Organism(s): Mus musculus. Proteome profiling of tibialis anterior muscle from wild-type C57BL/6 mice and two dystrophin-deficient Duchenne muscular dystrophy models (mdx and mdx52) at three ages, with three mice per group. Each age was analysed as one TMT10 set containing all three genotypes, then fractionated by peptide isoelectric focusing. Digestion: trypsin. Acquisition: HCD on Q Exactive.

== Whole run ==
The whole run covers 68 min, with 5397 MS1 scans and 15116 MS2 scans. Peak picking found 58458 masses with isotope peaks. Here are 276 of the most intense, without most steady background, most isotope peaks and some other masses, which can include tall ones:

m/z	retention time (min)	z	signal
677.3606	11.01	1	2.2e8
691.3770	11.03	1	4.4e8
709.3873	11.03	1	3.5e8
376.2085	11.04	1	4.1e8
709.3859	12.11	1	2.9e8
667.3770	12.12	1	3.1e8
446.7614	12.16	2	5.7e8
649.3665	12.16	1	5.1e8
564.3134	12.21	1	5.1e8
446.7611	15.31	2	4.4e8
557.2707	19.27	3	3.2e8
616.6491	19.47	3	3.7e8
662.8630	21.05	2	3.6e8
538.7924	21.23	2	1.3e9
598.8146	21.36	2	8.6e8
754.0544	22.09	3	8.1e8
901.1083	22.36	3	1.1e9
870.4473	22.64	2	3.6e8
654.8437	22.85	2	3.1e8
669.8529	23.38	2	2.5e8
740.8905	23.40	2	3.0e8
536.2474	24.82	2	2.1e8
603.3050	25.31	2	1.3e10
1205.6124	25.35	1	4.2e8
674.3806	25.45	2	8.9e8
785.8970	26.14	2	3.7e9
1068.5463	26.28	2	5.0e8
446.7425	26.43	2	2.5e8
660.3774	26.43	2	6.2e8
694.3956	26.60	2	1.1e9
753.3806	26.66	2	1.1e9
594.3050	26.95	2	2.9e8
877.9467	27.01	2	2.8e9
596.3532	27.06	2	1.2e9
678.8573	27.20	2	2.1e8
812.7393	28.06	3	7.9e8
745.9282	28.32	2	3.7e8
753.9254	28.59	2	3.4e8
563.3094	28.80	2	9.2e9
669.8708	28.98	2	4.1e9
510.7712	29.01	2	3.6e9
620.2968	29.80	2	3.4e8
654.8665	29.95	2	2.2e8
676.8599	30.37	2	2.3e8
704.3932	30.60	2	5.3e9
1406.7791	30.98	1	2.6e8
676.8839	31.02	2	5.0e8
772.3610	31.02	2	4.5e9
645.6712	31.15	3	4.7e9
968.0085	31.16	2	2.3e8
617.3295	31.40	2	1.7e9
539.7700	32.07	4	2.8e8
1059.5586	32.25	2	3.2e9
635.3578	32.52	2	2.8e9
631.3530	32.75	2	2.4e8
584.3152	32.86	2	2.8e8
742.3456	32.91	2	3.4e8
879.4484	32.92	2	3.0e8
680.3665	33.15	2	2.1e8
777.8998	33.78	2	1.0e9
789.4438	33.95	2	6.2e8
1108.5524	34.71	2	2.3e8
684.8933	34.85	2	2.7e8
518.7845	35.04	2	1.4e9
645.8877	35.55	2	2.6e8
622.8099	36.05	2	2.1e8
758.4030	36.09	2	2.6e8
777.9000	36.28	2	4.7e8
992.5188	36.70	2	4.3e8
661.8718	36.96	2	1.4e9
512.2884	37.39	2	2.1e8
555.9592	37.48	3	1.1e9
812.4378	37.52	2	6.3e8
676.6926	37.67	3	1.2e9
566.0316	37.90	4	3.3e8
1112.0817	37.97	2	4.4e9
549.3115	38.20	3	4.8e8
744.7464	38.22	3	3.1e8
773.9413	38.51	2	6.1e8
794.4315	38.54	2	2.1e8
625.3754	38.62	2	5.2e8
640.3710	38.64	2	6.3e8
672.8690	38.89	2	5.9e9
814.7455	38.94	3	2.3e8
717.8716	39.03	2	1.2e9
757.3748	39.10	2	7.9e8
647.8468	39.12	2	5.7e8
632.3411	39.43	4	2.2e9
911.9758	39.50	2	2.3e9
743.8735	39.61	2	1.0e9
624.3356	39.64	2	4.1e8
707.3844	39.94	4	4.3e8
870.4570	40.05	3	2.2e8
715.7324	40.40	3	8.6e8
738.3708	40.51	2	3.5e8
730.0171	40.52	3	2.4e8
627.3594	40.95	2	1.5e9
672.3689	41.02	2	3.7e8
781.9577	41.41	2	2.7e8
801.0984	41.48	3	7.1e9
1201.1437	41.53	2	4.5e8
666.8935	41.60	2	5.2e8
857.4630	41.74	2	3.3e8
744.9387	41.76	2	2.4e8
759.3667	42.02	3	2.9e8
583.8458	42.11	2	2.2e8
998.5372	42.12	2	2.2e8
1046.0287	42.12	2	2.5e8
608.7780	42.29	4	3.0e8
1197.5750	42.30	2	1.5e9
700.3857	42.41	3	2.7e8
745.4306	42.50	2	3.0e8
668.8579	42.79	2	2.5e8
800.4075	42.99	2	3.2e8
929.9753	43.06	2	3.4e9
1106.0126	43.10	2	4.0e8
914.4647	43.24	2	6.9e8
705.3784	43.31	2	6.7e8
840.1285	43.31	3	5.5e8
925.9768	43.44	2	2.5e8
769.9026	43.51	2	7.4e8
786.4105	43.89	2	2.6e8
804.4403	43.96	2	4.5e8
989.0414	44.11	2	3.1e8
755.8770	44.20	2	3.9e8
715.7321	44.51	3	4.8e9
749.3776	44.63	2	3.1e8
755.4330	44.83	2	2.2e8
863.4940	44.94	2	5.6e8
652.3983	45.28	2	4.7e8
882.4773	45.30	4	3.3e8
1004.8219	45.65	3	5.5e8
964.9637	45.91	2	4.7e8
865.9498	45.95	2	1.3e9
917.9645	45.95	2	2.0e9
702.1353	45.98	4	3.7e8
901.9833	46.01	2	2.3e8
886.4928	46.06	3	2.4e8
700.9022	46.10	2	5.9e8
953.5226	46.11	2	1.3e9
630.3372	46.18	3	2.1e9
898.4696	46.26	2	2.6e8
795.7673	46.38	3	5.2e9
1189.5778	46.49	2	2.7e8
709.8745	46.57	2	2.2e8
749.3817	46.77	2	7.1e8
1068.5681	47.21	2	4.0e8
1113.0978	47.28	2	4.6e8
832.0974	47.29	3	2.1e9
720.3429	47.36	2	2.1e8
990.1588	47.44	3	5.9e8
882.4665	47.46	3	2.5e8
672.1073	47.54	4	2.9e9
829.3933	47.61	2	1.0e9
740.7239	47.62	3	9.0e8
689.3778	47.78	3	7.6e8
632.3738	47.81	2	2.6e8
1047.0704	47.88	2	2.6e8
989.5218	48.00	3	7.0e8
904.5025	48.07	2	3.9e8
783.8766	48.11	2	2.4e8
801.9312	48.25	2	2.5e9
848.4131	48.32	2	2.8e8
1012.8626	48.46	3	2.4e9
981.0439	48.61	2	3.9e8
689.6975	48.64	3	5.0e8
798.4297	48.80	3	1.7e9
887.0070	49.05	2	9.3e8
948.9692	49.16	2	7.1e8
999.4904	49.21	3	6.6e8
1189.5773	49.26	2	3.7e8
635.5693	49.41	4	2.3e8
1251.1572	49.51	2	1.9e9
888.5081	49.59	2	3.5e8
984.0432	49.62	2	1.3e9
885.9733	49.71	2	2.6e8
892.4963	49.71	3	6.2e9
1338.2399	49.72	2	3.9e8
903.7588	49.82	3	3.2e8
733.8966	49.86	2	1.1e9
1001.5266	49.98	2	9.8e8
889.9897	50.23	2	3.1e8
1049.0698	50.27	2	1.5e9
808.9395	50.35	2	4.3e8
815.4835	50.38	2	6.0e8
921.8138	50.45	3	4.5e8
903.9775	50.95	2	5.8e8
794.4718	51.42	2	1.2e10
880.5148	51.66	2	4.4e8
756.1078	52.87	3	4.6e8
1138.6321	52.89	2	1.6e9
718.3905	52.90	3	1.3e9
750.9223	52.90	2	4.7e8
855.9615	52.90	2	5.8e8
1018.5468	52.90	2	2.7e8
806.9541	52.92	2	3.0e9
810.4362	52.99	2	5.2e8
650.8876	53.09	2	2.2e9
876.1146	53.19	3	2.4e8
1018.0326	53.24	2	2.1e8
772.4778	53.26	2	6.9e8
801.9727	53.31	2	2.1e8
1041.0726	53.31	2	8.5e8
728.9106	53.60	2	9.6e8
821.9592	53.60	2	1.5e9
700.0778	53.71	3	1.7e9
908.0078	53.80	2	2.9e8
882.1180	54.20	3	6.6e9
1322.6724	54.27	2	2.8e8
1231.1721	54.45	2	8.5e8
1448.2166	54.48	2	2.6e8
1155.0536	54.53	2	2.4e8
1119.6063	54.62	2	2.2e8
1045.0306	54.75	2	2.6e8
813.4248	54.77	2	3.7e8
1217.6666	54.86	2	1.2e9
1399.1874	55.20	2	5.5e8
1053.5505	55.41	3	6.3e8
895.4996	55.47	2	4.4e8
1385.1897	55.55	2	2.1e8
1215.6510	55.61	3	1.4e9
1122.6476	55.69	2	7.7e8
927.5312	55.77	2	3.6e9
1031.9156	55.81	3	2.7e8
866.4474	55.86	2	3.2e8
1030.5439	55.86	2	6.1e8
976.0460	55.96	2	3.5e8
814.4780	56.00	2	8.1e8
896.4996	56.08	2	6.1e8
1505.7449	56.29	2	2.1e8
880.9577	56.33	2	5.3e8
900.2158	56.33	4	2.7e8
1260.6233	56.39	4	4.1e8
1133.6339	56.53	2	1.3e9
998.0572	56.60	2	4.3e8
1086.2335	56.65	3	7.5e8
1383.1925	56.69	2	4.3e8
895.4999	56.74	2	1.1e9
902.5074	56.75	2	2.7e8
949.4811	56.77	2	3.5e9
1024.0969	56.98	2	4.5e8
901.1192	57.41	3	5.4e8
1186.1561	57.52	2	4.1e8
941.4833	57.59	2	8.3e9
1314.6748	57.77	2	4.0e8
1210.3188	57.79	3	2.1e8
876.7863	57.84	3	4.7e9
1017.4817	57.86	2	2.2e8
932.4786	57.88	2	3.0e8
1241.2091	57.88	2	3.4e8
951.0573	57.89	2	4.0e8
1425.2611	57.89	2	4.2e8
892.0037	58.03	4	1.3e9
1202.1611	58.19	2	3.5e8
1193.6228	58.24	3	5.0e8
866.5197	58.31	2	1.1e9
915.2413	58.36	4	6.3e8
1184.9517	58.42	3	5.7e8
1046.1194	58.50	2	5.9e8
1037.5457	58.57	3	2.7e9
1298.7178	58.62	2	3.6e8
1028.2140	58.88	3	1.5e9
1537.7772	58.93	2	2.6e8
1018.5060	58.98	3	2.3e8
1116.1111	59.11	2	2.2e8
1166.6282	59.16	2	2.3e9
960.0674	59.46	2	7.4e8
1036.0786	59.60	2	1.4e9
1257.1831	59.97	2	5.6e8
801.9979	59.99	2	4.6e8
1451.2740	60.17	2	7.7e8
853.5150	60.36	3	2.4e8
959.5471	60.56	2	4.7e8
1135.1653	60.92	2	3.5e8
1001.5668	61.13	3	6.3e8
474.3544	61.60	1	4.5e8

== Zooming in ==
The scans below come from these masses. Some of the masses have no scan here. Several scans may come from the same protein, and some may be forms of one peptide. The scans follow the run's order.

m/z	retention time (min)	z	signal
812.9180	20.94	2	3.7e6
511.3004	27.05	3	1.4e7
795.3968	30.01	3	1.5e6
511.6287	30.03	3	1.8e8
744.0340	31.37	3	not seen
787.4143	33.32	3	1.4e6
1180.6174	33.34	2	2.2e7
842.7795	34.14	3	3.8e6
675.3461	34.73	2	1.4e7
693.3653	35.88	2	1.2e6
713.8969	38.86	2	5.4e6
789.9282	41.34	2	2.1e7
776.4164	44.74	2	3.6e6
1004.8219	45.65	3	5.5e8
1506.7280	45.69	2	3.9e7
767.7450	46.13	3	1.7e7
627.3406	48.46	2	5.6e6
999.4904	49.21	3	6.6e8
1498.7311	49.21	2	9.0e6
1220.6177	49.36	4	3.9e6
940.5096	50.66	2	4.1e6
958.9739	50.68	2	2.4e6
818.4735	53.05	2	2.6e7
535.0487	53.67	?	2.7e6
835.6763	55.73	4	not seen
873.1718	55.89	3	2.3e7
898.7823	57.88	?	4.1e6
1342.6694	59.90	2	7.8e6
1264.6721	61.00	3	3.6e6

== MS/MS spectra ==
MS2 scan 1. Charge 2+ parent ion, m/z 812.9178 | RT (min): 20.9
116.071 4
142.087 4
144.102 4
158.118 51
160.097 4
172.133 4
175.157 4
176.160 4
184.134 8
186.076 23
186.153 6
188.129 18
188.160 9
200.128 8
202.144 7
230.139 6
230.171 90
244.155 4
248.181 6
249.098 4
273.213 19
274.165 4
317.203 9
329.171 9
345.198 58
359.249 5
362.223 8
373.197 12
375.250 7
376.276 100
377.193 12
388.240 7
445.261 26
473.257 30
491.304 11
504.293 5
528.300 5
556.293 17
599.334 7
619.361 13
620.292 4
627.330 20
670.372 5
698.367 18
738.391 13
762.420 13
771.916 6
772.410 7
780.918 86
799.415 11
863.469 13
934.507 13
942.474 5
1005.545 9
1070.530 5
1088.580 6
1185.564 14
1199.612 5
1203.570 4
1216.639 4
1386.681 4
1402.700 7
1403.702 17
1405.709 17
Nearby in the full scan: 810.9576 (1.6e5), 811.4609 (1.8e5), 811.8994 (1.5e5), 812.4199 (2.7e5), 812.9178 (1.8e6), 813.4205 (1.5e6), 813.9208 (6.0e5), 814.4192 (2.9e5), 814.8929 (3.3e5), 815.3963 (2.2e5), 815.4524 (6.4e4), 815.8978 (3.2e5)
Assignments: 376.276: y1 +K(+229.16) | 491.304: y2 +D | 619.361: y3 +Q | 762.420: y4 +E(+14.02) | 863.469: y5 +T | 934.507: y6 +A | 1005.545: y7 +A | 345.198: b1 +(+229.16)-D | 473.257: b2 +Q | 620.292: b3 +M(+15.99) | 359.249: y1-NH3 | 1088.580: y8-CH4SO | 1216.639: y9-CH4SO | 556.293: b3-CH4SO | 627.330: b4-CH4SO | 698.367: b5-CH4SO | 799.415: b6-CH4SO | 942.474: b7-CH4SO | 1070.530: b8-CH4SO | 1185.564: b9-CH4SO | 317.203: a1 | 445.261: a2 | 780.918: parent-CH4SO++ | 230.171: intact tag
Putative peptide: (+229.16)-DQM(+15.99)AATE(+14.02)QDK(+229.16)
Estimated confidence: 90%

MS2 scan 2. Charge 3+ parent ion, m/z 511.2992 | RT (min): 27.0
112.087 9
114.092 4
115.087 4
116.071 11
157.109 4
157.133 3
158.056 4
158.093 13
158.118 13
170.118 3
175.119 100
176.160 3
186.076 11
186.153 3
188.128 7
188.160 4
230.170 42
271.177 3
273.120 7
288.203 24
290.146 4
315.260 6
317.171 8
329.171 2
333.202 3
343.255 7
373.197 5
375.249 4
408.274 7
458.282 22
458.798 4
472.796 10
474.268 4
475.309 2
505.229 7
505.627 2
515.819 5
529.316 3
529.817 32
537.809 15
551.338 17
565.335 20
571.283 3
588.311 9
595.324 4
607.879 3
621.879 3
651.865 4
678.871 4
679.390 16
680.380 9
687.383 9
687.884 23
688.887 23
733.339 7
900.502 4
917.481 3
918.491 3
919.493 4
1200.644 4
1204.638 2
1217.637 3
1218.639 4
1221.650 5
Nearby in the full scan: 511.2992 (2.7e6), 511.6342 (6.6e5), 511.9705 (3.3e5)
Assignments: 175.119: y1 +R | 290.146: y2 +D | 474.268: y4 +AI | 588.311: y5 +N | 537.809: y7++ +K(+229.16)E | 595.324: y8++ +D | 343.255: b1 +(+229.16)-L | 458.282: b2 +D | 408.274: b3++ +K(+229.16) | 472.796: b4++ +E | 529.817: b5++ +N | 565.335: b6++ +A | 621.879: b7++ +I | 679.390: b8++ +D | 157.109: y1-H2O | 158.093: y1-NH3 | 273.120: y2-NH3 | 571.283: y5-NH3 | 315.260: a1 | 505.627: parent-NH3+++ | 112.087: immonium R-NH3 | 230.170: intact tag
Putative peptide: (+229.16)-LDK(+229.16)ENAIDR
Estimated confidence: 50%
Close rivals: (+229.16)-LDK(+229.16)ENALDR, probability 50%

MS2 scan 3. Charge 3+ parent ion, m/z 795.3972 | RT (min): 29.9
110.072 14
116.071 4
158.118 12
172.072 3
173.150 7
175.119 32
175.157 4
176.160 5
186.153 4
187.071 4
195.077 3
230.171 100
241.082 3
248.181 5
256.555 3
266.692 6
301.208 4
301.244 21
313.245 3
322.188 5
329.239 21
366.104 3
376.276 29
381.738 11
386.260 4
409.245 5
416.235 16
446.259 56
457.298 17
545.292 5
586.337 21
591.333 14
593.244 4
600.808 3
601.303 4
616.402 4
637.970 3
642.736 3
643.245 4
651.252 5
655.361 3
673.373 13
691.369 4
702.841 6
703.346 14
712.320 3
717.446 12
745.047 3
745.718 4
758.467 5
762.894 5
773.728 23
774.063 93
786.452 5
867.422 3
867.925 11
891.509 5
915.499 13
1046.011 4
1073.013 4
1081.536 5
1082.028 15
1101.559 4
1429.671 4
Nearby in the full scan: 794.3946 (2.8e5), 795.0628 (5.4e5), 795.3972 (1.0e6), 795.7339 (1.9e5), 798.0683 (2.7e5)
Assignments: 175.119: y1 +R | 266.692: y2++ +K(+229.16) | 381.738: y4++ +ET | 891.509: y5 +E | 446.259: y5++ | 329.239: b1 +(+229.16)-V | 457.298: b2 +Q | 586.337: b3 +E | 673.373: b4 +S | 786.452: b5 +L | 915.499: b6 +E | 1101.559: b8 +GE | 616.402: y3-NH3 | 655.361: b4-H2O | 301.244: a1 | 758.467: a5 | 773.728: parent-CH4SO+++ | 230.171: intact tag | 774.063: parent-CH4SO+++ iso1
Putative peptide: (+229.16)-VQESLEGEEM(+15.99)DEETK(+229.16)R with an M+1 precursor
Estimated confidence: 99%

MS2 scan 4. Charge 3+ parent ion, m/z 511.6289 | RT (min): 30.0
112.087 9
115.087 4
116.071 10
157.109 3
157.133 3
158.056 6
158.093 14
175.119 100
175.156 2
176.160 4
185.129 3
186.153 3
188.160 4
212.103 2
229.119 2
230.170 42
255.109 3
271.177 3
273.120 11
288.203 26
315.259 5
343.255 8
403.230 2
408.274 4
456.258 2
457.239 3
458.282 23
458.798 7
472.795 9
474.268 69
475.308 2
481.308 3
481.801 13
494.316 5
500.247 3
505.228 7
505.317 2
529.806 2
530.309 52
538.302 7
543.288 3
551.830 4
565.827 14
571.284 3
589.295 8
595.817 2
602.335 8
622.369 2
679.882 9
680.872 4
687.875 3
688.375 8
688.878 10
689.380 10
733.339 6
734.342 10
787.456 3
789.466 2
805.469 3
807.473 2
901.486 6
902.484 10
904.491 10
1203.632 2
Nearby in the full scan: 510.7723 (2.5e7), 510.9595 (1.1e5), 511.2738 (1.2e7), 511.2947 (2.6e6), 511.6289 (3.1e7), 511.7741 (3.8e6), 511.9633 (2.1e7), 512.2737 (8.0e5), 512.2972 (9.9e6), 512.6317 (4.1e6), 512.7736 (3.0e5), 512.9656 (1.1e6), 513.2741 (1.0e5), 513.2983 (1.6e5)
Assignments: 175.119: y1 +R | 403.230: y3 +ID | 474.268: y4 +A | 589.295: y5 +N(+0.98) | 538.302: y7++ +K(+229.16)E | 595.817: y8++ +D | 343.255: b1 +(+229.16)-L | 458.282: b2 +D | 408.274: b3++ +K(+229.16) | 472.795: b4++ +E | 530.309: b5++ +N(+0.98) | 565.827: b6++ +A | 622.369: b7++ +I | 679.882: b8++ +D | 157.109: y1-H2O | 158.093: y1-NH3 | 273.120: y2-NH3 | 456.258: y4-H2O | 457.239: y4-NH3 | 571.284: y5-H2O | 315.259: a1 | 157.133: int. AI-CO | 185.129: int. AI | 229.119: int. ID | 602.335: int. DK(+229.16)E | 112.087: immonium R-NH3 | 230.170: intact tag
Putative peptide: (+229.16)-LDK(+229.16)EN(+0.98)AIDR
Estimated confidence: 50%
Close rivals: (+229.16)-LDK(+229.16)EN(+0.98)ALDR, probability 50%

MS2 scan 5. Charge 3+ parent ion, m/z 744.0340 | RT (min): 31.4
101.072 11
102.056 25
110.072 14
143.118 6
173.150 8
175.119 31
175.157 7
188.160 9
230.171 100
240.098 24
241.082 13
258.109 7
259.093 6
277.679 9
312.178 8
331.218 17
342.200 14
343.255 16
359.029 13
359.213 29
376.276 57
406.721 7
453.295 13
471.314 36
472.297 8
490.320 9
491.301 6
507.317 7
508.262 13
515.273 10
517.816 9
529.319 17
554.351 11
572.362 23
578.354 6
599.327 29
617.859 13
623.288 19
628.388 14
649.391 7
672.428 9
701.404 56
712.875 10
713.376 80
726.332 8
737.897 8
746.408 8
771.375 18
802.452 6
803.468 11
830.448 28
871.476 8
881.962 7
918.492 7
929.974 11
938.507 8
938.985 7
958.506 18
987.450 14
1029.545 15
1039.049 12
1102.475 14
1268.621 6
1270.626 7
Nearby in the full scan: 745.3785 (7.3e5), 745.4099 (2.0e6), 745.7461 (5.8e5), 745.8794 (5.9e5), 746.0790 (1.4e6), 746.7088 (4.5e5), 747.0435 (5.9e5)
Assignments: 175.119: y1 +R | 312.178: y2 +H | 599.327: y5 +SSL | 771.375: y7 +GD | 987.450: y9 +SE | 1102.475: y10 +D | 343.255: b1 +(+229.16)-L | 471.314: b2 +Q | 572.362: b3 +T | 701.404: b4 +E | 830.448: b5 +E | 958.506: b6 +Q | 1029.545: b7 +A | 554.351: b3-H2O | 802.452: a5 | 101.072: immonium Q | 102.056: immonium E | 110.072: immonium H | 230.171: intact tag
Putative peptide: (+229.16)-LQTEEQAVDSEGDSSLHR
Estimated confidence: 99%

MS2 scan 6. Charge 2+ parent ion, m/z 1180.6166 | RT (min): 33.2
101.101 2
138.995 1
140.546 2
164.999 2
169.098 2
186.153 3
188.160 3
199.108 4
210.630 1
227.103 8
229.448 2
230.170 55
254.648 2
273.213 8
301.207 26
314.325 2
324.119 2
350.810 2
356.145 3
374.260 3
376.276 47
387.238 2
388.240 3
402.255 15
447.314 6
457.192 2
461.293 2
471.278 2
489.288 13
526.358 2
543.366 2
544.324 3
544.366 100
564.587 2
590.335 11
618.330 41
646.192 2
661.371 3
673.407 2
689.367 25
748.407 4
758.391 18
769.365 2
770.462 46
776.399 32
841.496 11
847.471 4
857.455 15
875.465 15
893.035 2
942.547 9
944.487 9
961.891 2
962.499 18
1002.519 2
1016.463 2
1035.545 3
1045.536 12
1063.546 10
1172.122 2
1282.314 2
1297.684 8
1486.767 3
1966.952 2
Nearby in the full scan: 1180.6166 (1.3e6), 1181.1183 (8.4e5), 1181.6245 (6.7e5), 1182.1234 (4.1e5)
Assignments: 376.276: y1 +K(+229.16) | 447.314: y2 +A | 544.366: y3 +P | 673.407: y4 +E | 770.462: y5 +P | 841.496: y6 +A | 942.547: y7 +T | 1297.684: y10 +PEE | 301.207: b1 +(+229.16)-A | 402.255: b2 +T | 489.288: b3 +S | 618.330: b4 +E | 689.367: b5 +A | 776.399: b6 +S | 875.465: b7 +V | 962.499: b8 +S | 1063.546: b9 +T | 526.358: y3-H2O | 471.278: b3-H2O | 758.391: b6-H2O | 857.455: b7-H2O | 944.487: b8-H2O | 1045.536: b9-H2O | 1966.952: b18-H2O | 273.213: a1 | 374.260: a2 | 461.293: a3 | 590.335: a4 | 661.371: a5 | 748.407: a6 | 847.471: a7 | 169.098: int. AP | 199.108: int. TP | 227.103: int. PE | 356.145: int. PEE | 457.192: int. TPEE | 230.170: intact tag
Putative peptide: (+229.16)-ATSEASVSTPEETAPEPAK(+229.16)
Estimated confidence: 99%

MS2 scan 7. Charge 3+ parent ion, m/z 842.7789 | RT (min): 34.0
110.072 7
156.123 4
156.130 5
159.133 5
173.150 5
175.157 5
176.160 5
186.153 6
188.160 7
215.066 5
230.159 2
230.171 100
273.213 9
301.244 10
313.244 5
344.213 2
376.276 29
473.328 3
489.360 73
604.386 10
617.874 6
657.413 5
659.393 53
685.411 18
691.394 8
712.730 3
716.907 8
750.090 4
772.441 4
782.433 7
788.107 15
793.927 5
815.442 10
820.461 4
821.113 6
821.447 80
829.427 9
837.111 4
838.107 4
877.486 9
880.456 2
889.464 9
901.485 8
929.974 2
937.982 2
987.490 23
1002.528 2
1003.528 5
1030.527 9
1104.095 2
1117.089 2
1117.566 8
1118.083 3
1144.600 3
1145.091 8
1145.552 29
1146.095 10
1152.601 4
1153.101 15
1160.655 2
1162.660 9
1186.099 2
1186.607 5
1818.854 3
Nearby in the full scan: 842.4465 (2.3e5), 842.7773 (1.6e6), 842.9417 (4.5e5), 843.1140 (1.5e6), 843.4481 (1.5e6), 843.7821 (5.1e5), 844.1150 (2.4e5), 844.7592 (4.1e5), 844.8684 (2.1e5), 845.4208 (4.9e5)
Assignments: 376.276: y1 +K(+229.16) | 489.360: y2 +L | 604.386: y3 +D | 820.461: y5 +SE | 877.486: y6 +G | 617.874: y7++ +K(+229.16) | 691.394: y8++ +M(+15.99) | 344.213: b1 +(+229.16)-N | 685.411: b3 +LK(+100.02) | 772.441: b4 +S | 901.485: b5 +E | 1030.527: b6 +E | 1145.552: b7 +D | 659.393: y8-CH4SO++ | 657.413: a3 | 1002.528: a6 | 1117.566: a7 | 821.447: parent-CH4SO+++ | 837.111: parent-NH3+++ | 230.171: intact tag
Putative peptide: (+229.16)-NLK(+100.02)SEEDM(+15.99)K(+229.16)GSEDLK(+229.16)
Estimated confidence: 90%

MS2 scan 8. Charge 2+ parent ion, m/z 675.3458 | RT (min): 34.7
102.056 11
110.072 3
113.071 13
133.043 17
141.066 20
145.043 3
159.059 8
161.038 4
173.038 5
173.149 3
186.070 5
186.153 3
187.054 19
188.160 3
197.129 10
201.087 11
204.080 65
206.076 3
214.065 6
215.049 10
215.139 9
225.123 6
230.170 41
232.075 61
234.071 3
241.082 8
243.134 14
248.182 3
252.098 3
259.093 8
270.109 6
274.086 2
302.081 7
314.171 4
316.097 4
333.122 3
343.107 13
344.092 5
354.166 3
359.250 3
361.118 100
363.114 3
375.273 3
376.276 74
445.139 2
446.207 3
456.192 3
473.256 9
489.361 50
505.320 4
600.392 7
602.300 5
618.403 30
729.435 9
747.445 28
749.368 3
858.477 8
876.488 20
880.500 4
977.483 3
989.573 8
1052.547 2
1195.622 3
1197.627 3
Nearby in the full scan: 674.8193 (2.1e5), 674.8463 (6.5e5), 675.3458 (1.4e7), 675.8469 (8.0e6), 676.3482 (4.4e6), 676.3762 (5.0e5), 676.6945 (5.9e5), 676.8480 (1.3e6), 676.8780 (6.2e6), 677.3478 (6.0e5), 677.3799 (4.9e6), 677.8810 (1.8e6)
Assignments: 376.276: y1 +K(+229.16) | 489.361: y2 +L | 618.403: y3 +E | 747.445: y4 +E | 876.488: y5 +E | 989.573: y6 +L | 232.075: b2 +C(+57.02)A | 361.118: b3 +E | 359.250: y1-NH3 | 600.392: y3-H2O | 729.435: y4-H2O | 858.477: y5-H2O | 214.065: b2-H2O | 343.107: b3-H2O | 456.192: b4-H2O | 133.043: a1 | 204.080: a2 | 333.122: a3 | 201.087: int. AE | 215.139: int. EL-CO | 225.123: int. EL-H2O | 241.082: int. EE-H2O | 243.134: int. EL | 259.093: int. EE | 314.171: int. AEL | 102.056: immonium E | 230.170: intact tag
Putative peptide: C(+57.02)AELEEELK(+229.16)
Estimated confidence: 99%

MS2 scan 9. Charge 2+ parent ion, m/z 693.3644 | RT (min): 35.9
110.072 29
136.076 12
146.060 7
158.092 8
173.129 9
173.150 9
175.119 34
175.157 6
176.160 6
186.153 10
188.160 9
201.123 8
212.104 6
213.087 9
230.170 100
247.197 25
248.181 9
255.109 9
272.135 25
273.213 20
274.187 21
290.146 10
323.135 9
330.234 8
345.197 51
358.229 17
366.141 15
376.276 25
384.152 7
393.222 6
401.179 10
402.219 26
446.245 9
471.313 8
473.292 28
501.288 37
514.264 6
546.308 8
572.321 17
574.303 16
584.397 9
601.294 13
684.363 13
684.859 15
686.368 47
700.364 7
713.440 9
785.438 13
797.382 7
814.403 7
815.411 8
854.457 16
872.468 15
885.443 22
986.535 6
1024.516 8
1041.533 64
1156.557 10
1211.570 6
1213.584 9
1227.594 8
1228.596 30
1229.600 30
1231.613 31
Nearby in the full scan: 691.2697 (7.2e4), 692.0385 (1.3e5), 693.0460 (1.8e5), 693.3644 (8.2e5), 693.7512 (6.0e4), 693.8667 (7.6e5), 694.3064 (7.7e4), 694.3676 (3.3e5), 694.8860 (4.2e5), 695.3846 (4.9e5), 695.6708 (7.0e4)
Assignments: 175.119: y1 +R | 272.135: y2 +D(-18.01) | 401.179: y3 +E | 514.264: y4 +I | 601.294: y5 +S | 700.364: y6 +V | 814.403: y7 +N | 885.443: y8 +A | 1041.533: y10 +GV | 345.197: b1 +(+229.16)-D | 402.219: b2 +G | 501.288: b3 +V | 572.321: b4 +A | 686.368: b5 +N | 785.438: b6 +V | 872.468: b7 +S | 158.092: y1-NH3 | 255.109: y2-NH3 | 384.152: y3-NH3 | 797.382: y7-NH3 | 1024.516: y10-NH3 | 854.457: b7-H2O | 473.292: a3 | 684.363: parent-H2O++ | 684.859: parent-NH3++ | 173.129: int. SI-CO | 201.123: int. SI | 230.170: intact tag
Putative peptide: (+229.16)-DGVANVSIED(-18.01)R
Estimated confidence: 90%

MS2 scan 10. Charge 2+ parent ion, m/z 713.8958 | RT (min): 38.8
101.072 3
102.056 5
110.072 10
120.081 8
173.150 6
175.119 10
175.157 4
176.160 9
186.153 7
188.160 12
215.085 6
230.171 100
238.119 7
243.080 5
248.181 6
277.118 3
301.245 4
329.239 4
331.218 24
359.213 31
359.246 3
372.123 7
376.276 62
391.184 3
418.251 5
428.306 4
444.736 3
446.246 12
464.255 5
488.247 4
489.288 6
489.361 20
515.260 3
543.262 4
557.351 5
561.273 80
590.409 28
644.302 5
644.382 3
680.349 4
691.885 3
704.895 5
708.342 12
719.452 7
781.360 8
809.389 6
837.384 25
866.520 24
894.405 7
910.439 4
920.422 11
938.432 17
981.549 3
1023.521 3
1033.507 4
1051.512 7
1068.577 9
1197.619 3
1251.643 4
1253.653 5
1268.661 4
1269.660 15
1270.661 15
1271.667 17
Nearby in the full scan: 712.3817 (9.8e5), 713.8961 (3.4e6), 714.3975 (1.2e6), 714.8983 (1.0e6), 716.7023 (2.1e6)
Assignments: 376.276: y1 +K(+229.16) | 489.361: y2 +I | 590.409: y3 +T | 719.452: y4 +E | 866.520: y5 +F | 981.549: y6 +D | 1068.577: y7 +S | 359.213: b1 +(+229.16)-E | 446.246: b2 +S | 561.273: b3 +D | 708.342: b4 +F | 837.384: b5 +E | 938.432: b6 +T | 1051.512: b7 +I | 359.246: y1-NH3 | 543.262: b3-H2O | 920.422: b6-H2O | 1033.507: b7-H2O | 331.218: a1 | 418.251: a2 | 680.349: a4 | 809.389: a5 | 910.439: a6 | 1023.521: a7 | 704.895: parent-H2O++ | 277.118: int. FE | 102.056: immonium E | 120.081: immonium F | 230.171: intact tag
Putative peptide: (+229.16)-ESDFETIK(+229.16)
Estimated confidence: 99%

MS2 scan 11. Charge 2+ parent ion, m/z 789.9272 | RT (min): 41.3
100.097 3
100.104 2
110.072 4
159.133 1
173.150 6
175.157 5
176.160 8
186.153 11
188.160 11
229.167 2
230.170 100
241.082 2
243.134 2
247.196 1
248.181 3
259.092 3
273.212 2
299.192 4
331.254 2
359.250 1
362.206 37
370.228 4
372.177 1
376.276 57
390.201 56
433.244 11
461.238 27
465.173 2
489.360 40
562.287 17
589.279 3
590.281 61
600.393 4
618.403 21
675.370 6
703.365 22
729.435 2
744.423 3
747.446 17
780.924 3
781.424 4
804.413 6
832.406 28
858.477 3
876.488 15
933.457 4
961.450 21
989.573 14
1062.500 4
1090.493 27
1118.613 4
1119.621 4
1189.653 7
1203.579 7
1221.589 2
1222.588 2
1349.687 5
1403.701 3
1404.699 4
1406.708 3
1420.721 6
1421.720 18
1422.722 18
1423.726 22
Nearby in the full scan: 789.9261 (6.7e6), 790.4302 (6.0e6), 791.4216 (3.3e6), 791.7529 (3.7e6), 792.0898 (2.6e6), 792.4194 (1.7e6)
Against scan 8, the neutral mass is about 229.16 Da heavier. Shared peaks include scan 8's y1, y2, y3, y4, y5 and y6. Moved by the same mass: scan 8's b2 to 461.238, b3 to 590.281.
Assignments: 376.276: y1 +K(+229.16) | 489.360: y2 +L | 618.403: y3 +E | 747.446: y4 +E | 876.488: y5 +E | 989.573: y6 +L | 1118.613: y7 +E | 1189.653: y8 +A | 390.201: b1 +(+229.16)-C(+57.02) | 461.238: b2 +A | 590.281: b3 +E | 703.365: b4 +L | 832.406: b5 +E | 961.450: b6 +E | 1090.493: b7 +E | 1203.579: b8 +L | 359.250: y1-NH3 | 600.393: y3-H2O | 729.435: y4-H2O | 858.477: y5-H2O | 362.206: a1 | 433.244: a2 | 562.287: a3 | 675.370: a4 | 804.413: a5 | 933.457: a6 | 1062.500: a7 | 780.924: parent-H2O++ | 241.082: int. EE-H2O | 243.134: int. EL | 259.092: int. EE | 372.177: int. ELE | 230.170: intact tag | 781.424: parent-H2O++ iso1 | 1119.621: y7 iso1
Putative peptide: (+229.16)-C(+57.02)AELEEELK(+229.16)
Estimated confidence: 99%

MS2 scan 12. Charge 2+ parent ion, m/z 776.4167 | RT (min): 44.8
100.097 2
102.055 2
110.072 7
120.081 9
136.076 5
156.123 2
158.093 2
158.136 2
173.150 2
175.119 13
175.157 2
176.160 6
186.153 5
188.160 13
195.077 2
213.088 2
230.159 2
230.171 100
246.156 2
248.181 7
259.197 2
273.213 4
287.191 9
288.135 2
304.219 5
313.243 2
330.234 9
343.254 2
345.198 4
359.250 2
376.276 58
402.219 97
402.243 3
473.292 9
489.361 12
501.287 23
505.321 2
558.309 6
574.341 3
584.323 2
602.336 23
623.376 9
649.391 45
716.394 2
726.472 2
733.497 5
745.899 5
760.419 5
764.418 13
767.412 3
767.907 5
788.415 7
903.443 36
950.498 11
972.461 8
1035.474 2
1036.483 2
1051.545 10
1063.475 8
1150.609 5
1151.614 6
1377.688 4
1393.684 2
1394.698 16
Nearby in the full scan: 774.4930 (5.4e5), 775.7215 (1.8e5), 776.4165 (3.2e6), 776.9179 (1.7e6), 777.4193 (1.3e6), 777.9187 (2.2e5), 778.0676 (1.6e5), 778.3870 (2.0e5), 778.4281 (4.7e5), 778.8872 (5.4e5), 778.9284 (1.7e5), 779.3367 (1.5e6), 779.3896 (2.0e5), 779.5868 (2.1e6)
Assignments: 376.276: y1 +K(+229.16) | 489.361: y2 +I | 649.391: y3 +C(+57.02) | 764.418: y4 +D | 950.498: y5 +W | 1051.545: y6 +T | 1150.609: y7 +V | 287.191: b1 +(+229.16)-G | 402.219: b2 +D | 501.287: b3 +V | 602.336: b4 +T | 788.415: b5 +W | 903.443: b6 +D | 1063.475: b7 +C(+57.02) | 359.250: y1-NH3 | 584.323: b4-H2O | 259.197: a1 | 473.292: a3 | 574.341: a4 | 760.419: a5 | 1035.474: a7 | 767.412: parent-H2O++ | 767.907: parent-NH3++ | 288.135: int. TW | 230.171: intact tag | 1036.483: a7 iso1 | 1151.614: y7 iso1
Putative peptide: (+229.16)-GDVTWDC(+57.02)IK(+229.16)
Estimated confidence: 99%

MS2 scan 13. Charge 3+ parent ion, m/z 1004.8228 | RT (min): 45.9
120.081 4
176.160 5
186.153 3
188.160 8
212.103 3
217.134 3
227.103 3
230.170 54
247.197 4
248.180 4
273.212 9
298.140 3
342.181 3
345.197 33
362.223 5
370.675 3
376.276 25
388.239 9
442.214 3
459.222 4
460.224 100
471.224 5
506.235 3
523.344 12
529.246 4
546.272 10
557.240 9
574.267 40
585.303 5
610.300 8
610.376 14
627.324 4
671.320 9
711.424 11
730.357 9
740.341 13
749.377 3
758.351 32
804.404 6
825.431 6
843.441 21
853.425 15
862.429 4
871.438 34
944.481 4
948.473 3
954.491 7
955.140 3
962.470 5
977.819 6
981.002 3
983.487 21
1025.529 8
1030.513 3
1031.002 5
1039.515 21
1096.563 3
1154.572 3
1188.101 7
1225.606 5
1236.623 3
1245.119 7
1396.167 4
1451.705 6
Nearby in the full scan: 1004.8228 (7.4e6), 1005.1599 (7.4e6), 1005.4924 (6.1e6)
Assignments: 376.276: y1 +K(+229.16) | 523.344: y2 +F | 610.376: y3 +S | 711.424: y4 +T | 345.197: b1 +(+229.16)-D | 460.224: b2 +D | 574.267: b3 +N | 671.320: b4 +P | 758.351: b5 +S | 871.438: b6 +L | 749.377: b11++ | 862.429: b13++ +PE | 962.470: b15++ +AE | 954.491: y6-CH4SO | 1025.529: y7-CH4SO | 1154.572: y8-CH4SO | 1225.606: y9-CH4SO | 1451.705: y11-CH4SO | 442.214: b2-H2O | 557.240: b3-NH3 | 740.341: b5-H2O | 853.425: b6-H2O | 546.272: a3 | 730.357: a5 | 843.441: a6 | 983.487: parent-CH4SO+++ | 212.103: int. NP | 227.103: int. PE | 298.140: int. PEA | 342.181: int. PPF | 471.224: int. PPFE | 627.324: int. PPFER | 120.081: immonium F | 230.170: intact tag
Putative peptide: (+229.16)-DDNPSLPPFERPEAEAM(+15.99)C(+57.02)TSFK(+229.16)
Estimated confidence: 99%

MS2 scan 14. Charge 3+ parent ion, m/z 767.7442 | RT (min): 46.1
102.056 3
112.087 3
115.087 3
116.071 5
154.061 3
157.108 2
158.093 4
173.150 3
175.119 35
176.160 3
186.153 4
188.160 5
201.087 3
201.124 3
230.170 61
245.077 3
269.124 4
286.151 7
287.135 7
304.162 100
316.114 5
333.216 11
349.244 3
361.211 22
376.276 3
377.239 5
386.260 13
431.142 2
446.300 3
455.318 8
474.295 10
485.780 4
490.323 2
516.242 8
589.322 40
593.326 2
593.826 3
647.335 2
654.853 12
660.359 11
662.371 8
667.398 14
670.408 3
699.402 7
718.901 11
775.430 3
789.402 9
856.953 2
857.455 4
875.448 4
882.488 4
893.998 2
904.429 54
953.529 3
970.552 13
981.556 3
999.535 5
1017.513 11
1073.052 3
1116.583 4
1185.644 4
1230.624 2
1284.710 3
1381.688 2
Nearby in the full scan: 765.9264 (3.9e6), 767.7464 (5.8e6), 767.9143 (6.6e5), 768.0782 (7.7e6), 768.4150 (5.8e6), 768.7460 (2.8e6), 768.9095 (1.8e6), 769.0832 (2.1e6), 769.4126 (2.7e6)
Assignments: 175.119: y1 +R | 304.162: y2 +E | 516.242: y4 +PD | 970.552: y6 +PK(+229.16) | 485.780: y6++ | 1185.644: y8 +NT | 593.326: y8++ | 1284.710: y9 +V | 699.402: y10++ +I | 856.953: y13++ +AED | 361.211: b1 +(+229.16)-M | 474.295: b2 +L | 589.322: b3 +D | 660.359: b4 +A | 789.402: b5 +E | 904.429: b6 +D | 1017.513: b7 +I | 1116.583: b8 +V | 1230.624: b9 +N | 999.535: b14++ | 157.108: y1-H2O | 158.093: y1-NH3 | 286.151: y2-H2O | 287.135: y2-NH3 | 953.529: y6-NH3 | 333.216: a1 | 446.300: a2 | 201.087: int. AE | 245.077: int. ED | 316.114: int. DAE | 431.142: int. DAED | 455.318: int. PK(+229.16) | 667.398: int. PK(+229.16)PD | 670.408: int. NTPK(+229.16) | 102.056: immonium E | 112.087: immonium R-NH3 | 230.170: intact tag | 593.826: y8++ iso1 | 857.455: y13++ iso1
Putative peptide: (+229.16)-MLDAEDIVNTPK(+229.16)PDER
Estimated confidence: 99%

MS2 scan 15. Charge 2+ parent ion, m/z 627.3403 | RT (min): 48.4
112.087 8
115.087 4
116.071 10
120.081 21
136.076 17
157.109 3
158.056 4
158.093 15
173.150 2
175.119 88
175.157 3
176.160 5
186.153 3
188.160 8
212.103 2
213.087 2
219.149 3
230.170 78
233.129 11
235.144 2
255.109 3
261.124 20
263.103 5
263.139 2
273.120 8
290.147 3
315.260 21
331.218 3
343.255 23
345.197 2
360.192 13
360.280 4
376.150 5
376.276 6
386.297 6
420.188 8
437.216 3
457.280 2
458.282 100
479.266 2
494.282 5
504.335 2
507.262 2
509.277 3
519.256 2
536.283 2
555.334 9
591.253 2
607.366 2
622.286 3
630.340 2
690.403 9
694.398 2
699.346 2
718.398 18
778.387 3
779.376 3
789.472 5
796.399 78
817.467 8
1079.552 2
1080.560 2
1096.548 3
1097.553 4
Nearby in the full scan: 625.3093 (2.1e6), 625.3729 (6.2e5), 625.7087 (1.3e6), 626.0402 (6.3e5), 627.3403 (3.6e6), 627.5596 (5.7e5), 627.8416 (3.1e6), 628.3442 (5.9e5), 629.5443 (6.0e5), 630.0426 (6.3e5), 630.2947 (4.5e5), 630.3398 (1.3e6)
Assignments: 175.119: y1 +R | 290.147: y2 +D | 437.216: y3 +F | 536.283: y4 +V | 699.346: y5 +Y | 796.399: y6 +P | 343.255: b1 +(+229.16)-I | 458.282: b2 +D | 555.334: b3 +P | 718.398: b4 +Y | 817.467: b5 +V | 1079.552: b7 +FD | 157.109: y1-H2O | 158.093: y1-NH3 | 273.120: y2-NH3 | 420.188: y3-NH3 | 519.256: y4-NH3 | 778.387: y6-H2O | 779.376: y6-NH3 | 315.260: a1 | 690.403: a4 | 789.472: a5 | 213.087: int. DP | 233.129: int. PY-CO | 235.144: int. YV-CO | 261.124: int. PY | 263.103: int. FD | 263.139: int. YV | 360.192: int. PYV | 376.150: int. DPY | 507.262: int. PYVF | 622.286: int. PYVFD | 112.087: immonium R-NH3 | 120.081: immonium F | 136.076: immonium Y | 230.170: intact tag | 1080.560: b7 iso1
Putative peptide: (+229.16)-IDPYVFDR
Estimated confidence: 99%

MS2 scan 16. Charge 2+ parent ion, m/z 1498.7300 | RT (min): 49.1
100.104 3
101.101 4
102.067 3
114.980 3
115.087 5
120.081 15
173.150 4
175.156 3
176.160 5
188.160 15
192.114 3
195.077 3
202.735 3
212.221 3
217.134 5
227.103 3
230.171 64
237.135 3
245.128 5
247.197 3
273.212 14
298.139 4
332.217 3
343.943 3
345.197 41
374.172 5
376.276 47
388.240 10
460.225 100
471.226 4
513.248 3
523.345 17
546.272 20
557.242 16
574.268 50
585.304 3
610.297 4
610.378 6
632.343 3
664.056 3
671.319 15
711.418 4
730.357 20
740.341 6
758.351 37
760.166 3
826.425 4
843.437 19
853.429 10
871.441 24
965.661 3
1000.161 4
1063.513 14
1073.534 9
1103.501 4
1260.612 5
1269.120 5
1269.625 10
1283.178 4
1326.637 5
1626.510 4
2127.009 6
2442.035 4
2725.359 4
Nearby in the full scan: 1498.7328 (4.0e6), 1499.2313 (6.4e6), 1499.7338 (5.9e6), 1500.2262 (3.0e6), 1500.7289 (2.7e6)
Relative to scan 13, the neutral mass is about 16.00 Da lighter. Shared peaks include that scan's b3, b4, b5, b6, y1, y2, y3 and y4.
Assignments: 376.276: y1 +K(+229.16) | 523.345: y2 +F | 610.378: y3 +S | 711.418: y4 +T | 1073.534: y7 +AMC(+57.02) | 1269.120: y20++ | 1326.637: y21++ +D | 345.197: b1 +(+229.16)-D | 460.225: b2 +D | 574.268: b3 +N | 671.319: b4 +P | 758.351: b5 +S | 871.441: b6 +L | 1063.513: b17++ | 1260.612: y20-NH3++ | 557.242: b3-NH3 | 740.341: b5-H2O | 853.429: b6-H2O | 546.272: a3 | 730.357: a5 | 843.437: a6 | 217.134: int. PF-CO | 227.103: int. PE | 245.128: int. PF | 298.139: int. PEA | 374.172: int. PFE | 471.226: int. PPFE | 120.081: immonium F | 230.171: intact tag | 1269.625: y20++ iso1
Putative peptide: (+229.16)-DDNPSLPPFERPEAEAMC(+57.02)TSFK(+229.16)
Estimated confidence: 99%

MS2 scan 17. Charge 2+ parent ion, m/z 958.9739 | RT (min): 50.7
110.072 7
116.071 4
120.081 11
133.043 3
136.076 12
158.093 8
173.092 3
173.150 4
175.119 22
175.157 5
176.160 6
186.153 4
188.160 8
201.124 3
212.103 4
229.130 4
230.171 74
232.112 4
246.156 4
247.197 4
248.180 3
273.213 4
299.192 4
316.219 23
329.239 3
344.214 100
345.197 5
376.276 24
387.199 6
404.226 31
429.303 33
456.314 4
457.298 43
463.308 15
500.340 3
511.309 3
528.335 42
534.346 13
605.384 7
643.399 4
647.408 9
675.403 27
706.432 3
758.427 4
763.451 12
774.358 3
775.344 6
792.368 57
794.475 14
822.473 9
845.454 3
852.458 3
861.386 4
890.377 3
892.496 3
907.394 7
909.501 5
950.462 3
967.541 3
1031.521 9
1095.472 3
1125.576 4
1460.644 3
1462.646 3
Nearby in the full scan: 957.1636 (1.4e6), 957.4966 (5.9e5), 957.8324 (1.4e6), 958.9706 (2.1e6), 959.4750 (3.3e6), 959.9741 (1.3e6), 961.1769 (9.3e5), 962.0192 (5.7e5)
Assignments: 175.119: y1 +R | 246.156: y2 +A | 404.226: y4 +GT | 792.368: y7 +C(+57.02)VE | 907.394: y8 +N(+0.98) | 1095.472: y10 +ST | 1460.644: y13 +AFF | 344.214: b1 +(+229.16)-N | 457.298: b2 +I | 528.335: b3 +A | 675.403: b4 +F | 822.473: b5 +F | 909.501: b6 +S | 1125.576: b8 +TN(+0.98) | 158.093: y1-NH3 | 229.130: y2-NH3 | 387.199: y4-NH3 | 774.358: y7-H2O | 775.344: y7-NH3 | 511.309: b3-NH3 | 316.219: a1 | 429.303: a2 | 500.340: a3 | 647.408: a4 | 794.475: a5 | 950.462: parent-NH3++ | 173.092: int. TA | 120.081: immonium F | 133.043: immonium C(cam) | 230.171: intact tag
Putative peptide: (+229.16)-NIAFFSTN(+0.98)C(+57.02)VEGTAR
Estimated confidence: 99%

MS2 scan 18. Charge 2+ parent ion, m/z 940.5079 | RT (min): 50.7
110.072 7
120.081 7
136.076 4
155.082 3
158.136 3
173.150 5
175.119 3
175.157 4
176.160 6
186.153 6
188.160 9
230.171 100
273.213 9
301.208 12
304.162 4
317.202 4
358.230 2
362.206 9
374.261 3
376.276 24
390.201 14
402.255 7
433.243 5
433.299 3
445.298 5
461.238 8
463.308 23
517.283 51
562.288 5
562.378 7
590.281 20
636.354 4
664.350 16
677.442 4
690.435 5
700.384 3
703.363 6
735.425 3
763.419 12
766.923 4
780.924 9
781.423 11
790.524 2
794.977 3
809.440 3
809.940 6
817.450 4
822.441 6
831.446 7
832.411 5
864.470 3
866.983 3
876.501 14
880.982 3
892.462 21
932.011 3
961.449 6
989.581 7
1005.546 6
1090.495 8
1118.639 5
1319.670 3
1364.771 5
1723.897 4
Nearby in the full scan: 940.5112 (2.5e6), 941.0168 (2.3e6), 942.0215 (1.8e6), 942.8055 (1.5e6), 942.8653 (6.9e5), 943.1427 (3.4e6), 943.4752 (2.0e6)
Compared with scan 11, the neutral mass is about 301.16 Da heavier. Recurring here: that scan's b1, b2, b3, b4, b5, b6 and b7. Moved by the same mass: scan 11's y1 to 677.442 (y4 here), y2 to 790.524 (y5 here).
Assignments: 677.442: y4 | 790.524: y5 +L | 390.201: b1 +(+229.16)-C(+57.02) | 461.238: b2 +A | 590.281: b3 +E | 703.363: b4 +L | 832.411: b5 +E | 961.449: b6 +E | 1090.495: b7 +E | 780.924: b9++ +LK(+229.16) | 831.446: b10++ +T | 880.982: b11++ +V | 822.441: b10-H2O++ | 362.206: a1 | 433.243: a2 | 562.288: a3 | 230.171: intact tag | 781.423: b9++ iso1
Putative peptide: (+229.16)-C(+57.02)AELEEELK(+229.16)TVT
Estimated confidence: 99%

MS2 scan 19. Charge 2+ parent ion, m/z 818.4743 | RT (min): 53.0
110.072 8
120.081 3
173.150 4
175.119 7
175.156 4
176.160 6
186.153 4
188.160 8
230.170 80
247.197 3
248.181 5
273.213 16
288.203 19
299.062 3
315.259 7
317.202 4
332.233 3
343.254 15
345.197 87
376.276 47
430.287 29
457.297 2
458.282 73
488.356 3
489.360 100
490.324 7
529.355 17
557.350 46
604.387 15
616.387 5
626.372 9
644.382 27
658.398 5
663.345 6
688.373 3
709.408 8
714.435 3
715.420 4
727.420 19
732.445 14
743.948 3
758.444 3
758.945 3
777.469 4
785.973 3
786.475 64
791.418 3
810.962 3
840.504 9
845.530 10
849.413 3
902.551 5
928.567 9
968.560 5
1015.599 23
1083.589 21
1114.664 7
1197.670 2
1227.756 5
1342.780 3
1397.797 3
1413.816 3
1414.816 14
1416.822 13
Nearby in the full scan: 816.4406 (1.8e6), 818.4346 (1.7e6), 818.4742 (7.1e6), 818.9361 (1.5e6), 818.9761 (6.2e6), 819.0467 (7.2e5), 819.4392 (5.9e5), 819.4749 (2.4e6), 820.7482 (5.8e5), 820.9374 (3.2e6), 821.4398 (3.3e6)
Assignments: 376.276: y1 +K(+229.16) | 489.360: y2 +L | 604.387: y3 +D | 732.445: y4 +Q | 845.530: y5 +I | 345.197: b1 +(+229.16)-D | 458.282: b2 +L | 557.350: b3 +V | 644.382: b4 +S | 791.418: b5 +M(+15.99) | 714.435: y4-H2O | 715.420: y4-NH3 | 928.567: y6-CH4SO | 1015.599: y7-CH4SO | 1114.664: y8-CH4SO | 1227.756: y9-CH4SO | 626.372: b4-H2O | 727.420: b5-CH4SO | 840.504: b6-CH4SO | 968.560: b7-CH4SO | 1083.589: b8-CH4SO | 317.202: a1 | 430.287: a2 | 529.355: a3 | 616.387: a4 | 786.475: parent-CH4SO++ | 230.170: intact tag
Putative peptide: (+229.16)-DLVSM(+15.99)IQDLK(+229.16)
Estimated confidence: 99%

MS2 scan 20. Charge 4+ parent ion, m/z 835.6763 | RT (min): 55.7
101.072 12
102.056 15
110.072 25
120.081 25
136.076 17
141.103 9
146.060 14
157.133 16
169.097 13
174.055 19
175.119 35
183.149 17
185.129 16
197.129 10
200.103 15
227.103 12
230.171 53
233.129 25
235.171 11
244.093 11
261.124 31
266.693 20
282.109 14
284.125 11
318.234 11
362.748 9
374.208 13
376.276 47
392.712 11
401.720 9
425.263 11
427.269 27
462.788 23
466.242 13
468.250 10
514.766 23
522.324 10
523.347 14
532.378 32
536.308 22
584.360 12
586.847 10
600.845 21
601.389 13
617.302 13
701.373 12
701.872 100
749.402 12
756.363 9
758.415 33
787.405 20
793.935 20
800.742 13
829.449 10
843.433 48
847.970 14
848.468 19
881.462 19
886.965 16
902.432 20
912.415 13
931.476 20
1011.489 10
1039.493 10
Assignments: 175.119: y1 +R | 617.302: y5 | 787.405: y7 +AV | 902.432: y8 +D | 1039.493: y9 +H | 101.072: immonium Q | 102.056: immonium E | 110.072: immonium H | 136.076: immonium Y | 230.171: intact tag
Putative peptide: (+229.16)-DRVEQIAAIAQELNELDYHDAVNVNDR
Estimated confidence: 60%

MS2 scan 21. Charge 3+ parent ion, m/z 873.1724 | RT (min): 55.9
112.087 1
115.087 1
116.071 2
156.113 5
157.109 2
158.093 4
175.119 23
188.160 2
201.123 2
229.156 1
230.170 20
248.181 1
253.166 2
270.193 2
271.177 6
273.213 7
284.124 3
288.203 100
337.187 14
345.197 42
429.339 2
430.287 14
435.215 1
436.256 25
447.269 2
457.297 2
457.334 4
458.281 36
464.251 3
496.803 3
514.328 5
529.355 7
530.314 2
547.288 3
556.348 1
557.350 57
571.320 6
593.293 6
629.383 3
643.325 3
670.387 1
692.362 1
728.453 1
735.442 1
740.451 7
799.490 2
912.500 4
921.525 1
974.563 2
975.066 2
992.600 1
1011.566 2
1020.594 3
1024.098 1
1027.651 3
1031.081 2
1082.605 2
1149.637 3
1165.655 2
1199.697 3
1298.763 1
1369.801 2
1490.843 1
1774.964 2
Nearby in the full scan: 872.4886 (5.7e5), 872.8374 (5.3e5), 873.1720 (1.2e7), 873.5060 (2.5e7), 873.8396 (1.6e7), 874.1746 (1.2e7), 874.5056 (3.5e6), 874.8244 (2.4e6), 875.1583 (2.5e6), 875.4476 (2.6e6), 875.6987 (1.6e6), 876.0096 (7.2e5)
Assignments: 175.119: y1 +R | 288.203: y2 +I | 571.320: y5 +PAD | 670.387: y6 +V | 1027.651: y7 +K(+229.16) | 514.328: y7++ | 1199.697: y9 +GD | 1298.763: y10 +V | 1369.801: y11 +A | 1031.081: y18++ | 345.197: b1 +(+229.16)-D | 458.281: b2 +I | 557.350: b3 +V | 921.525: b7 | 1020.594: b8 +V | 1149.637: b9 +E | 974.563: b15++ | 1024.098: b16++ +V | 1165.655: b19++ +PAD | 157.109: y1-H2O | 158.093: y1-NH3 | 270.193: y2-H2O | 271.177: y2-NH3 | 430.287: a2 | 529.355: a3 | 992.600: a8 | 284.124: int. PAD | 429.339: int. K(+229.16)V-CO | 457.334: int. K(+229.16)V | 464.251: int. PGD(-18.01)IV | 530.314: int. GDK(+229.16) | 593.293: int. PGD(-18.01)IVE | 629.383: int. VGDK(+229.16) | 112.087: immonium R-NH3 | 230.170: intact tag | 975.066: b15++ iso1
Putative peptide: (+229.16)-DIVPGD(-18.01)IVEVAVGDK(+229.16)VPADIR
Estimated confidence: 60%
Close rivals: (+229.16)-DIVPGD(-18.01)IVEVAVGDK(+229.16)VPADLR, probability 25%

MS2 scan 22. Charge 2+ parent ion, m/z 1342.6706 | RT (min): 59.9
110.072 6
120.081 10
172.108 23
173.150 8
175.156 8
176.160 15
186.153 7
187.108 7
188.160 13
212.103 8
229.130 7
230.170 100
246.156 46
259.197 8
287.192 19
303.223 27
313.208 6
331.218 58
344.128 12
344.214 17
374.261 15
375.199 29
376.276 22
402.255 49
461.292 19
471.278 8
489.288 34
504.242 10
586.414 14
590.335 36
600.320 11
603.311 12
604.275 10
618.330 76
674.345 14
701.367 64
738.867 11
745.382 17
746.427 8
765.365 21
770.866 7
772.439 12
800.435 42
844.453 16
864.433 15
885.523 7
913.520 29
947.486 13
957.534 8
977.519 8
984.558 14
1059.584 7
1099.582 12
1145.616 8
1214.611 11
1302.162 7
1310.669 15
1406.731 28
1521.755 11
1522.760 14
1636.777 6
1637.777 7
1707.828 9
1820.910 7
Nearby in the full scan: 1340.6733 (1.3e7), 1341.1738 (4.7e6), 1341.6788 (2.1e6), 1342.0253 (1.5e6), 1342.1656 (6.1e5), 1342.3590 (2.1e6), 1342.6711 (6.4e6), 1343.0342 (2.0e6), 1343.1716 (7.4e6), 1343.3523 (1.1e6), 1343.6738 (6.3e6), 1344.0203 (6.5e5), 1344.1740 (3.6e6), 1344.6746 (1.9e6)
Assignments: 246.156: y2 +GR(+14.02) | 375.199: y3 +E | 504.242: y4 +E | 603.311: y5 +V | 674.345: y6 +A | 745.382: y7 +A | 844.453: y8 +V | 957.534: y9 +I | 1145.616: y11 +ST | 1406.731: y13 +NF | 1521.755: y14 +D | 1636.777: y15 +D | 1707.828: y16 +A | 1820.910: y17 +L | 331.218: b1 +(+229.16)-T | 402.255: b2 +A | 489.288: b3 +S | 618.330: b4 +E | 765.365: b5 +M(+15.99) | 864.433: b6 +V | 977.519: b7 +L | 172.108: y1-NH3 | 229.130: y2-NH3 | 471.278: b3-H2O | 600.320: b4-H2O | 701.367: b5-CH4SO | 800.435: b6-CH4SO | 913.520: b7-CH4SO | 984.558: b8-CH4SO | 1099.582: b9-CH4SO | 1214.611: b10-CH4SO | 303.223: a1 | 374.261: a2 | 461.292: a3 | 590.335: a4 | 1310.669: parent-CH4SO++ | 120.081: immonium F | 230.170: intact tag | 1522.760: y14 iso1 | 1637.777: y15 iso1
Putative peptide: (+229.16)-TASEM(+15.99)VLADDNFSTIVAAVEEGR(+14.02)
Estimated confidence: 75%
Close rivals: (+229.16)-TASEM(+15.99)VLADDNFSTIVAAVEE(+14.02)GR, probability 15%

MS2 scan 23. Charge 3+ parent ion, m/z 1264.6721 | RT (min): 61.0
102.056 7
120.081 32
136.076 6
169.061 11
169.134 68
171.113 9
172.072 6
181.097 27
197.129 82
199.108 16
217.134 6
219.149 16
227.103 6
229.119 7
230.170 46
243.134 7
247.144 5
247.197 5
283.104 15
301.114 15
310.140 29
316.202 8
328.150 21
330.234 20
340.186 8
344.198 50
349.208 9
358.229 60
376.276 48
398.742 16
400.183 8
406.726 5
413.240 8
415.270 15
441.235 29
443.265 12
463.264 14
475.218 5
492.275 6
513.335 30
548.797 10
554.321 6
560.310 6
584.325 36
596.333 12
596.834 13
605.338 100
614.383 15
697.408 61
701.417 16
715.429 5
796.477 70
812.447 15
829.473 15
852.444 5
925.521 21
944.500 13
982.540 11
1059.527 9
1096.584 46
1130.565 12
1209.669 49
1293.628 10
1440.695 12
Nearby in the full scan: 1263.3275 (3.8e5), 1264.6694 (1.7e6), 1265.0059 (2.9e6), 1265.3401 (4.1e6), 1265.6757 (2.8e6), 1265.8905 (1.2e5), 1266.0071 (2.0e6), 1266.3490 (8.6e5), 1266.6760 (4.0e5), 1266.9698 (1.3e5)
Assignments: 376.276: y1 +K(+229.16) | 513.335: y2 +H | 614.383: y3 +T | 701.417: y4 +S | 829.473: y5 +Q | 944.500: y6 +D | 1059.527: y7 +D | 1130.565: y8 +A | 1293.628: y9 +Y | 1440.695: y10 +F | 358.229: b1 +(+229.16)-Q | 584.325: b3 +PE | 697.408: b4 +L | 796.477: b5 +V | 925.521: b6 +E | 982.540: b7 +G | 1096.584: b8 +N | 1209.669: b9 +L | 812.447: y5-NH3 | 406.726: y5-NH3++ | 330.234: a1 | 169.134: int. PV-CO | 171.113: int. PT-CO | 172.072: int. GN | 181.097: int. PT-H2O | 197.129: int. PV | 199.108: int. PT | 219.149: int. VF-CO | 227.103: int. PE | 229.119: int. VE | 243.134: int. EL | 247.144: int. VF | 283.104: int. EGN-H2O | 301.114: int. EGN | 310.140: int. PTE-H2O | 328.150: int. PTE | 340.186: int. PEL | 344.198: int. PVF | 400.183: int. VEGN | 441.235: int. PTEL | 443.265: int. PVFV | 475.218: int. FPTE | 554.321: int. PTELI | 102.056: immonium E | 120.081: immonium F | 136.076: immonium Y | 230.170: intact tag
Putative peptide: (+229.16)-QPELVEGNLPVFVFPTELIFYADDQSTHK(+229.16)
Estimated confidence: 99%

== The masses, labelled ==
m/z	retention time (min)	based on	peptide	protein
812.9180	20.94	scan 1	(+229.16)-DQM(+15.99)AATE(+14.02)QDK(+229.16)	Atp2a1
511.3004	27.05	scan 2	(+229.16)-LDK(+229.16)ENAIDR (I or L uncertain)	Tpm1 (or a close relative)
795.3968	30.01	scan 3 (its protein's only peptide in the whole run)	(+229.16)-VQESLEGEEM(+15.99)DEETK(+229.16)R with an M+1 precursor	Zfyve1 (rests on one peptide)
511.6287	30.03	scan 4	(+229.16)-LDK(+229.16)EN(+0.98)AIDR (I or L uncertain)	Tpm1 (or a close relative)
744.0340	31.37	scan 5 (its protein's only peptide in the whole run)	(+229.16)-LQTEEQAVDSEGDSSLHR	Tmem175 (rests on one peptide)
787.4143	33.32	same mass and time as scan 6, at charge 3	(+229.16)-ATSEASVSTPEETAPEPAK(+229.16)	Mybph
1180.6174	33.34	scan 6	(+229.16)-ATSEASVSTPEETAPEPAK(+229.16)	Mybph
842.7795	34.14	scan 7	(+229.16)-NLK(+100.02)SEEDM(+15.99)K(+229.16)GSEDLK(+229.16)	Mb
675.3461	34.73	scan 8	C(+57.02)AELEEELK(+229.16)	Tpm1
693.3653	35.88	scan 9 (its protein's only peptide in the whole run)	(+229.16)-DGVANVSIED(-18.01)R	Sod1 (rests on one peptide)
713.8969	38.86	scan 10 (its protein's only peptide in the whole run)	(+229.16)-ESDFETIK(+229.16)	Mast4 (or a close relative) (rests on one peptide)
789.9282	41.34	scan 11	(+229.16)-C(+57.02)AELEEELK(+229.16)	Tpm1
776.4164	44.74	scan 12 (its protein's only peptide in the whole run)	(+229.16)-GDVTWDC(+57.02)IK(+229.16)	Tmem214 (rests on one peptide)
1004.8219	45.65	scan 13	(+229.16)-DDNPSLPPFERPEAEAM(+15.99)C(+57.02)TSFK(+229.16)	Alb
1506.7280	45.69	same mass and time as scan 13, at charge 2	(+229.16)-DDNPSLPPFERPEAEAM(+15.99)C(+57.02)TSFK(+229.16)	Alb
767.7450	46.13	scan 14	(+229.16)-MLDAEDIVNTPK(+229.16)PDER	Actn2
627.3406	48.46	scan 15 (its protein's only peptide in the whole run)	(+229.16)-IDPYVFDR	Pla2g4a (rests on one peptide)
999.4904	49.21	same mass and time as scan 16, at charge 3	(+229.16)-DDNPSLPPFERPEAEAMC(+57.02)TSFK(+229.16)	Alb
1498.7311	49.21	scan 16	(+229.16)-DDNPSLPPFERPEAEAMC(+57.02)TSFK(+229.16)	Alb
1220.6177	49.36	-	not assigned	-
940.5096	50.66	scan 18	(+229.16)-C(+57.02)AELEEELK(+229.16)TVT	Tpm1
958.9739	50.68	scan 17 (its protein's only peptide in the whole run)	(+229.16)-NIAFFSTN(+0.98)C(+57.02)VEGTAR	Atp1a1 (rests on one peptide)
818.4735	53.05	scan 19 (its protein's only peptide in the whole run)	(+229.16)-DLVSM(+15.99)IQDLK(+229.16)	Ptprc (rests on one peptide)
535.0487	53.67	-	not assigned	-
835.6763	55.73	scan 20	(+229.16)-DRVEQIAAIAQELNELDYHDAVNVNDR (uncertain)	Actn2, if the peptide is right
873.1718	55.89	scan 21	(+229.16)-DIVPGD(-18.01)IVEVAVGDK(+229.16)VPADIR (I or L uncertain)	Atp2a1 (or a close relative)
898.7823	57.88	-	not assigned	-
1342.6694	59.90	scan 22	(+229.16)-TASEM(+15.99)VLADDNFSTIVAAVEEGR(+14.02) (site uncertain)	Atp2a1 (or a close relative)
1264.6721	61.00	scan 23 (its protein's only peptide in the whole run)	(+229.16)-QPELVEGNLPVFVFPTELIFYADDQSTHK(+229.16)	Mospd1 (rests on one peptide)

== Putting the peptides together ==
- Scans 1, 21 and 22: 3 peptides of Sarcoplasmic/endoplasmic reticulum calcium ATPase 1 (Atp2a1, Q8R429). These scans cover residues 144-164, 237-246 and 729-751 of its 994 residues. 2 of the peptides could also come from a close relative.
- Scans 2, 4, 8, 11 and 18: 3 peptides of Tropomyosin alpha-1 chain (Tpm1, P58771). These scans cover residues 13-21 and 190-201 of its 284 residues. 1 of the peptides could also come from a close relative.